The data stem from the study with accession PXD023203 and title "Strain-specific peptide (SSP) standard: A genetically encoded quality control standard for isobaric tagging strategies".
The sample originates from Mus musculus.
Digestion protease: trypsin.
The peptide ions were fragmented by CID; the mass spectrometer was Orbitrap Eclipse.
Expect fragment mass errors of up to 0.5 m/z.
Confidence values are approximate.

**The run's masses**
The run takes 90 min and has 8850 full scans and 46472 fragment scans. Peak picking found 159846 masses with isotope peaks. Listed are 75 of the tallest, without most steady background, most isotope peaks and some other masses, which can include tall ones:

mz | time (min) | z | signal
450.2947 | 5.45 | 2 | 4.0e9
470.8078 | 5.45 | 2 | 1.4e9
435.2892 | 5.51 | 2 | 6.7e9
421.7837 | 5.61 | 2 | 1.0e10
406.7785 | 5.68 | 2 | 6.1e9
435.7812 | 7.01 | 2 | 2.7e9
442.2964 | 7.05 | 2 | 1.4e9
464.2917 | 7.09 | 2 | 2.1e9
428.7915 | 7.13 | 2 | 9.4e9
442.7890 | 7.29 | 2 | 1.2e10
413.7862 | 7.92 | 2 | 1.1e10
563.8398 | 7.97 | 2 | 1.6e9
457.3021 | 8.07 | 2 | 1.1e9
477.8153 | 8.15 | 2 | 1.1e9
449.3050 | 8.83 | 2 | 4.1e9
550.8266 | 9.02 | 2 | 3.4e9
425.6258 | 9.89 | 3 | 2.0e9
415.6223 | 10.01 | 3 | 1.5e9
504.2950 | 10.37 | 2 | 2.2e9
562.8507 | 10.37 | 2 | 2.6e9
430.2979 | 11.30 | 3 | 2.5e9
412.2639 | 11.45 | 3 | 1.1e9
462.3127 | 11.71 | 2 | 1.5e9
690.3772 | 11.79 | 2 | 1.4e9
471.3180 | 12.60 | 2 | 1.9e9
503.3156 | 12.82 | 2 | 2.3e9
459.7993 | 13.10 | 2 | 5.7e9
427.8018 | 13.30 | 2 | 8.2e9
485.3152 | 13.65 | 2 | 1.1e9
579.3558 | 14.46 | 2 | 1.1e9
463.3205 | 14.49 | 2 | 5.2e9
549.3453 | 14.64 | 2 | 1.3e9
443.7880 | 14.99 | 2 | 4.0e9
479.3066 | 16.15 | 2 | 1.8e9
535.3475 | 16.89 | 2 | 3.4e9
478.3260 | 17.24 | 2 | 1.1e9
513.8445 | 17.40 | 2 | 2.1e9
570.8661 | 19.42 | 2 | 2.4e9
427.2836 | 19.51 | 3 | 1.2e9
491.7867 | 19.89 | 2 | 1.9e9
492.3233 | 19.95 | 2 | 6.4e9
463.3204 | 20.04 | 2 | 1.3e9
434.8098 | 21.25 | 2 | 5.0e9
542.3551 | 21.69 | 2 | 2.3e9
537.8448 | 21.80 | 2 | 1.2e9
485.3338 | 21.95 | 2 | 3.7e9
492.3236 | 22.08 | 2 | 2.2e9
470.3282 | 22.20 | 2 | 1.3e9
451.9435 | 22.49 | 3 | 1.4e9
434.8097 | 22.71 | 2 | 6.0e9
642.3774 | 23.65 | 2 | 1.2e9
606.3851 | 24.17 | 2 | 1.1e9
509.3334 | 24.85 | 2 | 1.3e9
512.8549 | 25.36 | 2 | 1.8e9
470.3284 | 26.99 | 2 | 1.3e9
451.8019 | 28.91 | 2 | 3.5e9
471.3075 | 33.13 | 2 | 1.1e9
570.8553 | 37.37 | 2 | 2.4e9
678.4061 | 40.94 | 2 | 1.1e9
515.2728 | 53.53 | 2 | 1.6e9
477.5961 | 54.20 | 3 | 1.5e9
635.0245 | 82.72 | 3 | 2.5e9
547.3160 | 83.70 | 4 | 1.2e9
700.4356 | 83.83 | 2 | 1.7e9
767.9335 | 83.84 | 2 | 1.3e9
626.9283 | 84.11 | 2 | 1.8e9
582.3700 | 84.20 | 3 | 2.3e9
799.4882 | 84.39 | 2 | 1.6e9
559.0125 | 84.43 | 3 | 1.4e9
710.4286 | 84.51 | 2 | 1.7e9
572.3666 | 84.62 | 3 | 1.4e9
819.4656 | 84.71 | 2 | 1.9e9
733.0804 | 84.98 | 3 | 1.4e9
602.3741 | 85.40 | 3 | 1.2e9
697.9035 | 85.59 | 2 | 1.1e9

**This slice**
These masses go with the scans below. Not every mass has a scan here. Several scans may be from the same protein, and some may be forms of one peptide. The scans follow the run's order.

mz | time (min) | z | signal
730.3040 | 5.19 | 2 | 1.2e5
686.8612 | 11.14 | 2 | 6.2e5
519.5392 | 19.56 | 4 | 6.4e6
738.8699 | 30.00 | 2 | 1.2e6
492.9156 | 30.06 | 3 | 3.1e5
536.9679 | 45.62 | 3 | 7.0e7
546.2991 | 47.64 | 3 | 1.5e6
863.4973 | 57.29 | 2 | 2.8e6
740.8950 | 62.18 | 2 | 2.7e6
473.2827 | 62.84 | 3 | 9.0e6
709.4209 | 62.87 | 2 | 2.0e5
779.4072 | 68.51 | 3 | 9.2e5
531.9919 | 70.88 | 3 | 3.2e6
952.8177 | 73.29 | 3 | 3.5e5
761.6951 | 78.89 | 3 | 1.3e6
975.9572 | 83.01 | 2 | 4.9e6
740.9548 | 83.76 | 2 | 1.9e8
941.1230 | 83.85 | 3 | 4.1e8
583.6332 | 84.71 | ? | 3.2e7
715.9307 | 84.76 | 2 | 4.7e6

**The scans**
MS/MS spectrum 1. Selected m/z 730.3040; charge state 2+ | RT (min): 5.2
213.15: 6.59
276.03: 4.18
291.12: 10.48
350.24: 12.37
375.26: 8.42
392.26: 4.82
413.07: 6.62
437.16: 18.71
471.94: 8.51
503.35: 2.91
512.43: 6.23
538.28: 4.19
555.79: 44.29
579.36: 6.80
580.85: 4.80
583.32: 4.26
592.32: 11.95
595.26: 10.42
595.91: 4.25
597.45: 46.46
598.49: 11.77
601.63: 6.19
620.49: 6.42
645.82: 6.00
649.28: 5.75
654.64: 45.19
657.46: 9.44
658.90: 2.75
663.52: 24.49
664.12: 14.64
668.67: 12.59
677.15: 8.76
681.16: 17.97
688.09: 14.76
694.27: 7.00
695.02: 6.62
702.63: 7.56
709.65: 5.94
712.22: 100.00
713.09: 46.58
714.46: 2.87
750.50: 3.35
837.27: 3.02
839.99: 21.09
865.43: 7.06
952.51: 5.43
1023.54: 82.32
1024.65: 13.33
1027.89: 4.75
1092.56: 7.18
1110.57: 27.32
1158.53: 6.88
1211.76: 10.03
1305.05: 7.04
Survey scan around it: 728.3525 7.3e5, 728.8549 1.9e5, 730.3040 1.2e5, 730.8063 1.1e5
Peptide: [+304.2071]-NDDTDSASTDD (99%)
Explained peaks: 350.24 y3 | 437.16 y4 | 595.26 y6 | 649.28 b3 | 750.50 b4 | 865.43 b5 | 952.51 b6 | 1023.54 b7 | 1024.65 b7 isotope | 1092.56 b8-H2O | 1110.57 b8 | 1211.76 b9

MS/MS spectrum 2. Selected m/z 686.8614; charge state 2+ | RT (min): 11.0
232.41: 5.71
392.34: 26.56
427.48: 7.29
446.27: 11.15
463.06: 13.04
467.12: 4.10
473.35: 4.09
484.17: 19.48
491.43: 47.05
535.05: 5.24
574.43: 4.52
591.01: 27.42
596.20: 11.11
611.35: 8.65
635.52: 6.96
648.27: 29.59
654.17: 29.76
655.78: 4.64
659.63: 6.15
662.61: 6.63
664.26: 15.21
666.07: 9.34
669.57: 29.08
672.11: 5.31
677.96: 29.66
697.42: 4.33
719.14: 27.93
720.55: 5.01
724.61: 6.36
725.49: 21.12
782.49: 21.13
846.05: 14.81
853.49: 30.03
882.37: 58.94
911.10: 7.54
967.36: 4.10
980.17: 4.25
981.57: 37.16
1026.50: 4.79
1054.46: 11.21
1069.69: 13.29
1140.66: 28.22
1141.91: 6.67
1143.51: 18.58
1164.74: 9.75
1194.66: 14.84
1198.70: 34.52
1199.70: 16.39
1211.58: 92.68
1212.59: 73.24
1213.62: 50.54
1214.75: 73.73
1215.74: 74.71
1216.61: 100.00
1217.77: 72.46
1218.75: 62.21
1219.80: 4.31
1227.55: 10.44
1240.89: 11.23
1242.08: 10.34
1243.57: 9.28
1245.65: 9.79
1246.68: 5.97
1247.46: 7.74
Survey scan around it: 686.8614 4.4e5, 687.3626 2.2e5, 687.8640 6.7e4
Peptide: [+304.2071]-SVYAGAGGSGSR (99%)
Explained peaks: 392.34 b1 | 446.27 y5-NH3 | 463.06 y5 | 473.35 b2-H2O | 491.43 b2 | 574.43 y7-NH3 | 648.27 y8 | 654.17 b3 | 677.96 p-H2O++ | 697.42 a4 | 719.14 y9 | 725.49 b4 | 782.49 b5 | 853.49 b6 | 882.37 y10 | 967.36 b8 | 981.57 y11 | 1026.50 a9 | 1054.46 b9 | 1198.70 b11 | 1199.70 b11 isotope

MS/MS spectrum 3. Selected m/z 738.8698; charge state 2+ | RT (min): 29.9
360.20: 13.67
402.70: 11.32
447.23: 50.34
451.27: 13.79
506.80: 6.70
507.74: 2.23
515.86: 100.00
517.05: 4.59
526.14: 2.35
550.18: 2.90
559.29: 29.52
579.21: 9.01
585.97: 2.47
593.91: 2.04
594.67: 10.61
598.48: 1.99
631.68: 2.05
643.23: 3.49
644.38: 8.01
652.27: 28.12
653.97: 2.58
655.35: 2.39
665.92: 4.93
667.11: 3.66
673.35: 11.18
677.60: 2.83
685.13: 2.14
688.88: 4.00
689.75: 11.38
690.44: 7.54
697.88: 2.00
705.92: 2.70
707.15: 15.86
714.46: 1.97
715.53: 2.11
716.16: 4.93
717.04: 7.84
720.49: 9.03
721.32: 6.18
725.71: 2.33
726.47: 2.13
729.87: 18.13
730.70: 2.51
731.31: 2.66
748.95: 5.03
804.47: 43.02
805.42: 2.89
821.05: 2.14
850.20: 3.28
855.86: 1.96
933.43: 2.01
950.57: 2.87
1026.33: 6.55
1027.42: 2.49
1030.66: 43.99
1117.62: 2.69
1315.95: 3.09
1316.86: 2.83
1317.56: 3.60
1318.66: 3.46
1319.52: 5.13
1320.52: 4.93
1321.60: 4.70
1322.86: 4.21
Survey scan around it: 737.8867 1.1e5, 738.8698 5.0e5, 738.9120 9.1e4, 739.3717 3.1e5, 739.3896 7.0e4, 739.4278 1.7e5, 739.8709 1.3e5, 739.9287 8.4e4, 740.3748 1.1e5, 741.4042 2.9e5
Peptide: [+42.0106]-MDASPEPQQK[+304.2071] (99%)
Explained peaks: 360.20 b3 | 447.23 b4 | 451.27 y1 | 515.86 y6++ | 526.14 b5-H2O | 559.29 y7++ | 579.21 y2 | 594.67 y8++ | 652.27 y9++ | 655.35 b6-H2O | 673.35 b6 | 690.44 y3-NH3 | 707.15 y3 | 729.87 p-H2O++ | 804.47 y4 | 805.42 y4 isotope | 933.43 y5 | 1026.33 b9 | 1027.42 b9 isotope | 1030.66 y6 | 1117.62 y7

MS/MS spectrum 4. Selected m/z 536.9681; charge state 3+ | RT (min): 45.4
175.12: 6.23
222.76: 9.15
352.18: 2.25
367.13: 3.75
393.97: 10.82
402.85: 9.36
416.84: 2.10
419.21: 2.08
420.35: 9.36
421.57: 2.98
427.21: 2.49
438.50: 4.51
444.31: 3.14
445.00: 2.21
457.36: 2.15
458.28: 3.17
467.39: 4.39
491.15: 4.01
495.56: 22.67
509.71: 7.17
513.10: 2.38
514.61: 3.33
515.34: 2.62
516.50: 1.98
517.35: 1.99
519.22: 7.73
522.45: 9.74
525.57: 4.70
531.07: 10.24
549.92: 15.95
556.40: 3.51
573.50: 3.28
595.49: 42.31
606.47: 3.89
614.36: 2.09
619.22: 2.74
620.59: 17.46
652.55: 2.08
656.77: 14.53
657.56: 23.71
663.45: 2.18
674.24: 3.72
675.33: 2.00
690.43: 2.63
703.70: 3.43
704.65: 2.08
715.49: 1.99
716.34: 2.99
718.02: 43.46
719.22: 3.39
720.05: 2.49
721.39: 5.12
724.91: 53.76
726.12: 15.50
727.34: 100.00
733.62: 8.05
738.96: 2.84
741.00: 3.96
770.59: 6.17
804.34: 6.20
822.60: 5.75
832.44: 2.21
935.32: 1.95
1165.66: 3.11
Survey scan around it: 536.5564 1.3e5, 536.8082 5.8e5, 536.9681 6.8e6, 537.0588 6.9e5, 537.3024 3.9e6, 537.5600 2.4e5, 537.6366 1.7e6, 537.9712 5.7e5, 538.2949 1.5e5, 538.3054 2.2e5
Peptide: [+304.2071]-DAETTLTELRR (99%)
Explained peaks: 175.12 y1 | 222.76 y3++ | 402.85 b5-H2O++ | 420.35 b1 | 444.31 y3 | 445.00 y7++ | 495.56 y8++ | 531.07 p-H2O+++ | 556.40 y4-NH3 | 573.50 y4 | 595.49 y10++ | 620.59 b3 | 657.56 y5-NH3 | 718.02 b10++ | 721.39 b4 | 822.60 b5 | 1165.66 b8

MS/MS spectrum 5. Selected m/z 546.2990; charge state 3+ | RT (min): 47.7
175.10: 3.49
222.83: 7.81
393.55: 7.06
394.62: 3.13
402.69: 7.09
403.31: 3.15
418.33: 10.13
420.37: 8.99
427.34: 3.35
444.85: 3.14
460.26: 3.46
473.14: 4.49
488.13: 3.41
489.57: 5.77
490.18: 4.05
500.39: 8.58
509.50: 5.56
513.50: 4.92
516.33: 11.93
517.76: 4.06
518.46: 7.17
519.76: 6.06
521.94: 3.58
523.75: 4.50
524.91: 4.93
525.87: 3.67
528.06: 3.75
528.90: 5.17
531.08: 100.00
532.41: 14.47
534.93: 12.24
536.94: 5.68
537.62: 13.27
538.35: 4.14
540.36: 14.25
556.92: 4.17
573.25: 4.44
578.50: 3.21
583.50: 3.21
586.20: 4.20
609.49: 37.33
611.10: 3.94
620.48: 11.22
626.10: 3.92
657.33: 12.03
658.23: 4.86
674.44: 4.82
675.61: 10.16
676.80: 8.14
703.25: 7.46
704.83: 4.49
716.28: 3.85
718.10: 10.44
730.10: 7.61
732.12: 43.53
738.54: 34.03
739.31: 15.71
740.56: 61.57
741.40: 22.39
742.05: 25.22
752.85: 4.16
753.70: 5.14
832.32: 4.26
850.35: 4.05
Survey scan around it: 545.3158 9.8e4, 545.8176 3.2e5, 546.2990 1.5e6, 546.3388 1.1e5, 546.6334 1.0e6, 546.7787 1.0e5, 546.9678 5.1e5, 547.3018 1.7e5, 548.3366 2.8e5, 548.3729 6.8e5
Peptide: [+304.2071]-DAET[+27.9949]TLTELRR (50%); alternatively [+304.2071]-DAETT[+27.9949]LTELRR (40%)
Too few site-determining ions to place the modification firmly.
Explained peaks, assuming the first: 175.10 y1 | 420.37 b1 | 444.85 y7++ | 500.39 y8-H2O++ | 540.36 p-H2O+++ | 573.25 y4 | 609.49 y10++ | 620.48 b3 | 657.33 y5-NH3 | 658.23 y5-NH3 isotope | 674.44 y5 | 732.12 b10++ | 850.35 b5

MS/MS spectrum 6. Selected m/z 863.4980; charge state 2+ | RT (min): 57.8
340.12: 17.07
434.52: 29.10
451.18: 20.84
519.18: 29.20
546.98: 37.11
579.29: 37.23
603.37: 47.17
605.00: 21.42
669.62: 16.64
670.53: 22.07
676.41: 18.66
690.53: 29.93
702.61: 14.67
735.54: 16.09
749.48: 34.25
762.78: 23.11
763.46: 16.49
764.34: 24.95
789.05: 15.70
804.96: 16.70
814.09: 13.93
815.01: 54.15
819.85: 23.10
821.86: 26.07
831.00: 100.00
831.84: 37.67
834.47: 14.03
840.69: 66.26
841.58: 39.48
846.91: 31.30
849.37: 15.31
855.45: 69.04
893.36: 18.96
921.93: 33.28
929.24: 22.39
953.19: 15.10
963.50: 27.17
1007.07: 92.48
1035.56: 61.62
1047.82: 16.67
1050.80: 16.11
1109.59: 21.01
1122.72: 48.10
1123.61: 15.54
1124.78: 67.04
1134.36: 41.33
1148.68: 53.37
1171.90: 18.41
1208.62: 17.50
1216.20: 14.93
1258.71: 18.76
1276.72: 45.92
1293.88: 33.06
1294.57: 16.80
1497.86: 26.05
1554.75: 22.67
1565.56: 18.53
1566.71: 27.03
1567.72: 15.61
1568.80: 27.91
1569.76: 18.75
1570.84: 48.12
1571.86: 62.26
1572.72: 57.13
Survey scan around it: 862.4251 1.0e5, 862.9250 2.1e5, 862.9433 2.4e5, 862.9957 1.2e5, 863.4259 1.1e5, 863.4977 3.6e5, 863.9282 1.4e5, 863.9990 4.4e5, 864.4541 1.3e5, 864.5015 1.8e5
Peptide: [+304.2071]-ELEESAAIQK[+304.2071] (90%)
Explained peaks: 451.18 y1 | 519.18 a2 | 579.29 y2 | 676.41 b3 | 763.46 y4 | 834.47 y5 | 855.45 p-NH3++ | 963.50 b6 | 1258.71 b9-NH3

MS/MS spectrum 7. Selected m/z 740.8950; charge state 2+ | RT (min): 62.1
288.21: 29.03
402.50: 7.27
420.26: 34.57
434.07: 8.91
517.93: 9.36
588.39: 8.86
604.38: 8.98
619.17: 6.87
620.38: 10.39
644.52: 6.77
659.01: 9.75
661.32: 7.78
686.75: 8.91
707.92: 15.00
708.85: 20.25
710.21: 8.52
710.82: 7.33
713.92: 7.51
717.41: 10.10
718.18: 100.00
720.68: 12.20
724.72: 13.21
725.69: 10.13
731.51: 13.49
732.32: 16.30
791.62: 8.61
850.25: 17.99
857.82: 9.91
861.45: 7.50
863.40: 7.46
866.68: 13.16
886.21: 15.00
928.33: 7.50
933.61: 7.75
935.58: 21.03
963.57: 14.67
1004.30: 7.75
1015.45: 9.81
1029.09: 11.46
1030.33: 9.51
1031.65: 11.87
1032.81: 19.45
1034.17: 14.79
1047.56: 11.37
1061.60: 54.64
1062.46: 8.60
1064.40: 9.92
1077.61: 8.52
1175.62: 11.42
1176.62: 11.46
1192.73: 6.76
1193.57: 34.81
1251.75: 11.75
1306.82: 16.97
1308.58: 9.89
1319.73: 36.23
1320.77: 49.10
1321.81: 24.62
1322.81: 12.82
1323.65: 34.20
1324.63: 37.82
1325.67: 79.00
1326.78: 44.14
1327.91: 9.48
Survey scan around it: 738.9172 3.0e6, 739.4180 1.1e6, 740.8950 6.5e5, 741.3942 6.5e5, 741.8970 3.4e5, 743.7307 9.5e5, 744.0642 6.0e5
Peptide: [+304.2071]-DAET[+27.9949]TLTELR (85%)
Explained peaks: 288.21 y2 | 420.26 b1 | 620.38 b3 | 731.51 b4-H2O | 850.25 b5 | 861.45 y7 | 963.57 b6 | 1061.60 y9 | 1062.46 y9 isotope | 1064.40 b7 | 1175.62 b8-H2O | 1193.57 b8 | 1306.82 b9

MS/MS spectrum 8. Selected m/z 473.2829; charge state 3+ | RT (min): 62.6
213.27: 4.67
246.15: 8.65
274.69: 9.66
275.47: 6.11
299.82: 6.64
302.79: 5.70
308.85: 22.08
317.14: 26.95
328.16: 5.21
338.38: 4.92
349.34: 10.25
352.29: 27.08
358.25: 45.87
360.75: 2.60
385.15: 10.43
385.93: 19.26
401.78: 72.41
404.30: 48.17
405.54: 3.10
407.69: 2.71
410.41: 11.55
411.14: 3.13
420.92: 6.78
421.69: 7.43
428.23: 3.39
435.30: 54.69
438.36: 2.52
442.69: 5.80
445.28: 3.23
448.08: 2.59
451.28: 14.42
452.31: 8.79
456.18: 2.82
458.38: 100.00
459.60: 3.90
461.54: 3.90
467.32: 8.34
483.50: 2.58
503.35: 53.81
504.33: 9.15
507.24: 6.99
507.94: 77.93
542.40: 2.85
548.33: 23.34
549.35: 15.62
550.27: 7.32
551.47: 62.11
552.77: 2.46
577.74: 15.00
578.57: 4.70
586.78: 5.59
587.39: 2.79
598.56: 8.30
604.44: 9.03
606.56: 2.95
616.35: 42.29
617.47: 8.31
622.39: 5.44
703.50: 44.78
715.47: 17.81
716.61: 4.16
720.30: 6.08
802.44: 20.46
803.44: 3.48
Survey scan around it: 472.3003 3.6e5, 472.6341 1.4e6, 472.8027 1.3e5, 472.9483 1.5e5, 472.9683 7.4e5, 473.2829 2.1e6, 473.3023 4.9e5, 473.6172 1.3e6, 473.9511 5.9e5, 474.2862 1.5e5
Peptide: [+304.2071]-SDPVVIVSAAR (99%)
Explained peaks: 246.15 y2 | 308.85 y6++ | 317.14 y3 | 349.34 y7-H2O++ | 358.25 y7++ | 401.78 b5++ | 404.30 y4 | 458.38 b6++ | 467.32 p-H2O+++ | 503.35 y5 | 504.33 y5 isotope | 507.24 b2 | 507.94 b7++ | 551.47 b8++ | 604.44 b3 | 616.35 y6 | 617.47 y6 isotope | 622.39 b10++ | 703.50 b4 | 715.47 y7 | 716.61 y7 isotope | 802.44 b5 | 803.44 b5 isotope

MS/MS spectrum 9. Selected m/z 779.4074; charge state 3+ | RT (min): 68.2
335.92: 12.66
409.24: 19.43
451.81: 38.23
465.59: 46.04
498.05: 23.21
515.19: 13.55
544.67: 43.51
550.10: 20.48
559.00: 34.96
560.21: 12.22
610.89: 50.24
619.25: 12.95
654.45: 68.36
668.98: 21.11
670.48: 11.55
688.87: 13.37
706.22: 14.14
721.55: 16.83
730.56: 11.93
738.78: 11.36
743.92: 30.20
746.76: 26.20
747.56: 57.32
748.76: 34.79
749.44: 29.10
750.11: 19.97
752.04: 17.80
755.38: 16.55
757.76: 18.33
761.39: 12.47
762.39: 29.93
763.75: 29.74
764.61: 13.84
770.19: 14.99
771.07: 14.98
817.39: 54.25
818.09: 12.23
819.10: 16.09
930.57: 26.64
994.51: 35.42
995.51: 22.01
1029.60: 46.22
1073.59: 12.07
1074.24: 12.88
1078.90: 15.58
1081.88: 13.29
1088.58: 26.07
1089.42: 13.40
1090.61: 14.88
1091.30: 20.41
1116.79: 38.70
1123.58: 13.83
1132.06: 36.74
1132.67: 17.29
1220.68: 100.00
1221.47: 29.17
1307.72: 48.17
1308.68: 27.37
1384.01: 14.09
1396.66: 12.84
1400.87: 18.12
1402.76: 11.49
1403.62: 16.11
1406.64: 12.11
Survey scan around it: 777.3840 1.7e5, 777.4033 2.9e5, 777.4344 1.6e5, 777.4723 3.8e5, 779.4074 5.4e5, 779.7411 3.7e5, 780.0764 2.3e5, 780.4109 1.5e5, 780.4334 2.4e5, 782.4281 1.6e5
Peptide: [+304.2071]-GPTEQLVSPEPEVHDIER (99%)
Explained peaks: 498.05 y8++ | 515.19 y4-NH3 or b7++ | 559.00 b8++ | 610.89 y10++ | 654.45 y11++ | 817.39 b5 | 930.57 b6 | 994.51 y8 | 995.51 y8 isotope | 1029.60 b7 | 1081.88 b17++ | 1116.79 b8 | 1123.58 y9 | 1220.68 y10 | 1307.72 y11 | 1308.68 y11 isotope | 1406.64 y12

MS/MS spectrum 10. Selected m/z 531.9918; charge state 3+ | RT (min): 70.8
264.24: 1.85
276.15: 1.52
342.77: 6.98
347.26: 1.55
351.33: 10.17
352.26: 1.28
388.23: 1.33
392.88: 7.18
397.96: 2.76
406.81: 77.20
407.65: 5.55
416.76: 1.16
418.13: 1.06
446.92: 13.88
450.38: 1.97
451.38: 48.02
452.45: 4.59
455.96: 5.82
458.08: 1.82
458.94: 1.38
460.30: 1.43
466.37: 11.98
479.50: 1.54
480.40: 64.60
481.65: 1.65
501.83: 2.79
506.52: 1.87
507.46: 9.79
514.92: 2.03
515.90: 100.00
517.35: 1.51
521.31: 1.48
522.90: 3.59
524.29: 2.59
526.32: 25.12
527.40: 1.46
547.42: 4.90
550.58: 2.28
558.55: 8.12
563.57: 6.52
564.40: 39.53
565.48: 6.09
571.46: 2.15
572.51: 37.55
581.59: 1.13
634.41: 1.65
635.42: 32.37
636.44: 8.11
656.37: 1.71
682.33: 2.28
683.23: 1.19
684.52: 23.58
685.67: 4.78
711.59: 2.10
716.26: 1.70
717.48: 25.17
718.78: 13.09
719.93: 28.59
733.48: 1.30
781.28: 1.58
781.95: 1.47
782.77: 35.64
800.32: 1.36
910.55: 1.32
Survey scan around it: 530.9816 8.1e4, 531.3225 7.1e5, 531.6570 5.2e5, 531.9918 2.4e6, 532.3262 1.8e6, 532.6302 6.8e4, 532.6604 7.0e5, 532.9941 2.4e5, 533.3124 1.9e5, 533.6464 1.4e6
Peptide: [+304.2071]-LEHQFALK[+304.2071] (99%)
Explained peaks: 342.77 b3++ | 397.96 b4-H2O++ | 406.81 b4++ | 451.38 y1 | 452.45 y1 isotope | 455.96 y5++ | 480.40 b5++ | 515.90 b6++ | 524.29 y6++ | 526.32 p-H2O+++ | 564.40 y2 | 565.48 y2 isotope | 572.51 b7++ | 635.42 y3 | 636.44 y3 isotope | 684.52 b3 | 685.67 b3 isotope | 782.77 y4

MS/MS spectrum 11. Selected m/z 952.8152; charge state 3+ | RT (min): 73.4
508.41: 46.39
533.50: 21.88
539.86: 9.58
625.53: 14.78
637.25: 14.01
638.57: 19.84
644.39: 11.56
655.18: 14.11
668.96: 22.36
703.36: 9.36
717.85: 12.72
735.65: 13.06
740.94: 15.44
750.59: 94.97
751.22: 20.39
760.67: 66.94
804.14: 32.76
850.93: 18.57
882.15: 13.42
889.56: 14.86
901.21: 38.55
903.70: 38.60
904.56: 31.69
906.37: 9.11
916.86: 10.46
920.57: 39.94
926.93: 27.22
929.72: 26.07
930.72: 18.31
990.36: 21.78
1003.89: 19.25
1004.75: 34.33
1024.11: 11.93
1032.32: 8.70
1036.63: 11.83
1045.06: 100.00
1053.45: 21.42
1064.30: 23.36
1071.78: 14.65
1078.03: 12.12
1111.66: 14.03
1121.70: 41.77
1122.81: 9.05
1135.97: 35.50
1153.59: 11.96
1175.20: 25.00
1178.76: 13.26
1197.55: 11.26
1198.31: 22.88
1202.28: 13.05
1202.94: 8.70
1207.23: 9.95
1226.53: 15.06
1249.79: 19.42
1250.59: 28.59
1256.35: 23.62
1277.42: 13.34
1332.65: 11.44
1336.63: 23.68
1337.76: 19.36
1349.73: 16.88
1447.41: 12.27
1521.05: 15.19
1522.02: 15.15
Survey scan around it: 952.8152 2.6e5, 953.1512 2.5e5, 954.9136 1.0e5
Peptide: [+304.2071]-DLGGNDNMGASPDTQQTVIEGK[+304.2071] isolated at M+1 (90%)
Explained peaks: 508.41 y2 | 533.50 b2 | 539.86 y7++ | 668.96 b11++ | 750.59 y4 | 760.67 y11++ | 804.14 y12++ | 889.56 b15++ | 990.36 b7 or y16++ | 1003.89 b17++ | 1053.45 b18++ | 1121.70 b8 | 1122.81 b8 isotope | 1178.76 b9 | 1249.79 b10 | 1336.63 b11 | 1337.76 b11 isotope

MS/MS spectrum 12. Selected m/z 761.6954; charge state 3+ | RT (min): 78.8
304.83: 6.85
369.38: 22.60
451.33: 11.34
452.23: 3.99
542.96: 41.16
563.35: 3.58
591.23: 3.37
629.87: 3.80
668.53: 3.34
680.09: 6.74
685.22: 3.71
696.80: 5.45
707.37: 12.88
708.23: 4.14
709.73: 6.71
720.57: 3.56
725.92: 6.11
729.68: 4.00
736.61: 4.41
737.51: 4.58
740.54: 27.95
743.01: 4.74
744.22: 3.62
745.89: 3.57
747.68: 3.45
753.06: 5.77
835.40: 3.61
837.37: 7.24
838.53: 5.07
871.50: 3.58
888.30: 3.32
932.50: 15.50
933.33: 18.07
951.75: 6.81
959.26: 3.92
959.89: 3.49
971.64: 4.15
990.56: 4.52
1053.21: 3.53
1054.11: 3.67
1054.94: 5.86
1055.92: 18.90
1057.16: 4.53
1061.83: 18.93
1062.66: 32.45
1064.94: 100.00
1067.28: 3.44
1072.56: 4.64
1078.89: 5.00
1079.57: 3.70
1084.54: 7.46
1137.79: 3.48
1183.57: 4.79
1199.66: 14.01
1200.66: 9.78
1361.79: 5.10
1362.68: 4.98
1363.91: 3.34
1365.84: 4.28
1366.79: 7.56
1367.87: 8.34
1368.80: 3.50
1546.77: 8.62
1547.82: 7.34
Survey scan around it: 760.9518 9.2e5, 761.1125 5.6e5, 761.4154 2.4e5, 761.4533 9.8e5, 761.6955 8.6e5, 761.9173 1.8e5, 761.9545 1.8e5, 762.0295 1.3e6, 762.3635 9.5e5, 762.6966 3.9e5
Peptide: [+304.2071]-DMGVYTLDMTDENYRR (99%)
Explained peaks: 369.38 y5++ | 542.96 y8++ | 707.37 b4 or y11++ | 737.51 y5 | 835.40 y6-NH3 | 932.50 y15++ | 971.64 b6 | 1054.94 b15++ | 1199.66 b8 or y9 | 1546.77 b11 | 1547.82 b11 isotope

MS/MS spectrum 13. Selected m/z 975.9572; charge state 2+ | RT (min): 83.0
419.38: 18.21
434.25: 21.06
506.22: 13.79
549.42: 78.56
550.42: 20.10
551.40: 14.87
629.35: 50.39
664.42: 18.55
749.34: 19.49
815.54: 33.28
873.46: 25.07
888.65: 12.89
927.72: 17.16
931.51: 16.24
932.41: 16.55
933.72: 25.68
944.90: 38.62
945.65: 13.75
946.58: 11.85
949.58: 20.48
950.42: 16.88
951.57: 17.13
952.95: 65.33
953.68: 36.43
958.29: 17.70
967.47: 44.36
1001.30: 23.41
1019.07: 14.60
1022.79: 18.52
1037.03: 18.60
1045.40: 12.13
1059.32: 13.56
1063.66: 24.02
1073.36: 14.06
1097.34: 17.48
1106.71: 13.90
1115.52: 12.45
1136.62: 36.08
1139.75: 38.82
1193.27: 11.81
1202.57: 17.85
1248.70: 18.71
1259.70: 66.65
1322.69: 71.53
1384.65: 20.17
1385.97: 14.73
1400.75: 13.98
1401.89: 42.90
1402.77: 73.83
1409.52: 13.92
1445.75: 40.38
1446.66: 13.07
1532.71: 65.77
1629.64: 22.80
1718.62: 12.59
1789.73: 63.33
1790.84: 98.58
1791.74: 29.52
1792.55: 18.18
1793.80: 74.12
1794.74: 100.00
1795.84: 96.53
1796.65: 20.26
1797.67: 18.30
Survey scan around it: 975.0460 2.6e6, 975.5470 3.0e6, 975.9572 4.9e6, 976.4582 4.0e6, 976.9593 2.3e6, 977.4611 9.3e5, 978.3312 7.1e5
Peptide: [+304.2071]-NSWGSNWGESGYFR (99%)
Explained peaks: 419.38 b1 | 506.22 b2 | 629.35 y5 | 664.42 a3 | 749.34 b4 | 815.54 y7 | 1115.52 y9 | 1136.62 b7 | 1202.57 y10 | 1259.70 y11 | 1322.69 b9 | 1445.75 y12 | 1446.66 y12 isotope | 1532.71 y13

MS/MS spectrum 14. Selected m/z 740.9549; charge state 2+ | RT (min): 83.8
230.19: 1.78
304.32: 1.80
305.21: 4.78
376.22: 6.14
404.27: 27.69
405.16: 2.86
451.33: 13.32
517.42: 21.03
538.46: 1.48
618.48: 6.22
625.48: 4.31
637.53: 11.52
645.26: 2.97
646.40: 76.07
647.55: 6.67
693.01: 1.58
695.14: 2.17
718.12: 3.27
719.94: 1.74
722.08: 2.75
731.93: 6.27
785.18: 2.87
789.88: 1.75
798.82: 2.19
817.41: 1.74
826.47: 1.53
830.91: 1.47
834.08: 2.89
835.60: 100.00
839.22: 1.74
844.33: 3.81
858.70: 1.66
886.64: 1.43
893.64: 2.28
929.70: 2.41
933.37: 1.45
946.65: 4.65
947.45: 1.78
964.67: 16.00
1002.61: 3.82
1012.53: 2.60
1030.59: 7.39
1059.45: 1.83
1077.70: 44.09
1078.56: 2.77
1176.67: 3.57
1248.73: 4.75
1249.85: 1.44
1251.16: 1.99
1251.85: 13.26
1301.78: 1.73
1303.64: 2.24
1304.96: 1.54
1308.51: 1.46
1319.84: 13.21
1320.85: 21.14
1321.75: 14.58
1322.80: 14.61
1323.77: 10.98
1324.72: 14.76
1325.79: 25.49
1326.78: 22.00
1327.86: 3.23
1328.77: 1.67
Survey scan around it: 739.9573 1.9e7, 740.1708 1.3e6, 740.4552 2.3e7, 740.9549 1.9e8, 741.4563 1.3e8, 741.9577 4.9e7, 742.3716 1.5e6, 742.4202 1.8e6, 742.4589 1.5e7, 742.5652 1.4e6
Peptide: [+304.2071]-VLEPTWK[+304.2071] (98%)
Explained peaks: 376.22 a1 | 404.27 b1 | 405.16 b1 isotope | 451.33 y1 | 517.42 b2 | 618.48 a3 | 637.53 y2 | 646.40 b3 | 647.55 b3 isotope | 731.93 p-H2O++ | 835.60 y4 | 946.65 y5-H2O | 964.67 y5 | 1002.61 a6 | 1012.53 b6-H2O | 1030.59 b6 | 1077.70 y6 | 1078.56 y6 isotope

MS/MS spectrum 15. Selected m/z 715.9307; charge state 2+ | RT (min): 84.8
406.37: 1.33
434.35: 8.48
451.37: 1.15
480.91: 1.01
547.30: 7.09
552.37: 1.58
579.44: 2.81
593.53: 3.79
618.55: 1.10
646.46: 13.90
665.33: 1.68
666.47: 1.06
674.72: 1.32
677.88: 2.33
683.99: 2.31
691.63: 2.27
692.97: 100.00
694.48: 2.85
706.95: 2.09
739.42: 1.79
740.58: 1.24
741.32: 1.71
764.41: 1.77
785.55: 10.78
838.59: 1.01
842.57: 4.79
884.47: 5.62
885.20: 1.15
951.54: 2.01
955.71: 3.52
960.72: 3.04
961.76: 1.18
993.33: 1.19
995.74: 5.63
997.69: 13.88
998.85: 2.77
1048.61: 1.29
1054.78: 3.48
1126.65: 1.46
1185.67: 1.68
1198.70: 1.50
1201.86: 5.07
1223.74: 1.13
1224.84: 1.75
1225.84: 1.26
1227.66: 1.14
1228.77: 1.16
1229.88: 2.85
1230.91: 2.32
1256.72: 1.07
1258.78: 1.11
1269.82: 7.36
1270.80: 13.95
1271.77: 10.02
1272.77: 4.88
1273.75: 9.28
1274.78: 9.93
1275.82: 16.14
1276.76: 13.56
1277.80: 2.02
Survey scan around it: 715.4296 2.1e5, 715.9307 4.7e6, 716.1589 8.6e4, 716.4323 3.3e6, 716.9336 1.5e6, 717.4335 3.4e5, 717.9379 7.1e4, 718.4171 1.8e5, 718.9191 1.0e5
Peptide: [+304.2071]-EIVPVLVS[+27.9949]SR (45%); alternatively [+304.2071]-EIVPVLVSS[+27.9949]R (45%)
Too few site-determining ions to place the modification firmly.
Explained peaks, assuming the first: 434.35 b1 | 547.30 b2 | 646.46 b3 | 706.95 p-H2O++ | 785.55 y7 | 842.57 b5 | 884.47 y8 | 955.71 b6 | 997.69 y9 | 998.85 y9 isotope | 1054.78 b7

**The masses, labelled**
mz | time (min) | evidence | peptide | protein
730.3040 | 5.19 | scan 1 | [+304.2071]-NDDTDSASTDD | Ppm1a
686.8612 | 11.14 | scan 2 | [+304.2071]-SVYAGAGGSGSR | Krt18 (or a close relative)
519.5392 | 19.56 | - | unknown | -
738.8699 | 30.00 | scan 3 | [+42.0106]-MDASPEPQQK[+304.2071] | Slc26a1
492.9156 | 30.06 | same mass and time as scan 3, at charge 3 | [+42.0106]-MDASPEPQQK[+304.2071] | Slc26a1
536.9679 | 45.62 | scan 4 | [+304.2071]-DAETTLTELRR | Krt18 (or a close relative)
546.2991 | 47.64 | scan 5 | [+304.2071]-DAET[+27.9949]TLTELRR (site uncertain) | Krt18 (or a close relative)
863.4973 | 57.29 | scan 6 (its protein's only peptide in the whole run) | [+304.2071]-ELEESAAIQK[+304.2071] | Abhd6 (rests on one peptide)
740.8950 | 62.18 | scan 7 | [+304.2071]-DAET[+27.9949]TLTELR | Krt18 (or a close relative)
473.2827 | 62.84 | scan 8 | [+304.2071]-SDPVVIVSAAR | Acat2
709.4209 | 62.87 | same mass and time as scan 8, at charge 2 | [+304.2071]-SDPVVIVSAAR | Acat2
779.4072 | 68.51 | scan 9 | [+304.2071]-GPTEQLVSPEPEVHDIER | Ppm1a
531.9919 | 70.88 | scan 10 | [+304.2071]-LEHQFALK[+304.2071] | Man2b1
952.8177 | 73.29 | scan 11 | [+304.2071]-DLGGNDNMGASPDTQQTVIEGK[+304.2071] isolated at M+1 | Pigr
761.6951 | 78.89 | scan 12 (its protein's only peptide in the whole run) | [+304.2071]-DMGVYTLDMTDENYRR | Ceacam1 (rests on one peptide)
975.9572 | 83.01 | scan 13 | [+304.2071]-NSWGSNWGESGYFR | Ctsc
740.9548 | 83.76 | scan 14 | [+304.2071]-VLEPTWK[+304.2071] | Tmt1b
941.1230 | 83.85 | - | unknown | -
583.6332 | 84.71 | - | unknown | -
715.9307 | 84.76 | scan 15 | [+304.2071]-EIVPVLVS[+27.9949]SR (site uncertain) | Acat2

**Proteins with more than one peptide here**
- Scans 1 and 9: 2 peptides of Protein phosphatase 1A (Ppm1a, P49443). These scans cover residues 209-226 and 370-380 of its 382 residues.
- Scans 2, 4, 5 and 7: 3 peptides of Keratin, type I cytoskeletal 18 (Krt18, P05784). These scans cover residues 35-46 and 284-294 of its 423 residues.
- Scans 8 and 15: 2 peptides of Acetyl-CoA acetyltransferase, cytosolic (Acat2, Q8CAY6). These scans cover residues 5-15 and 201-210 of its 397 residues.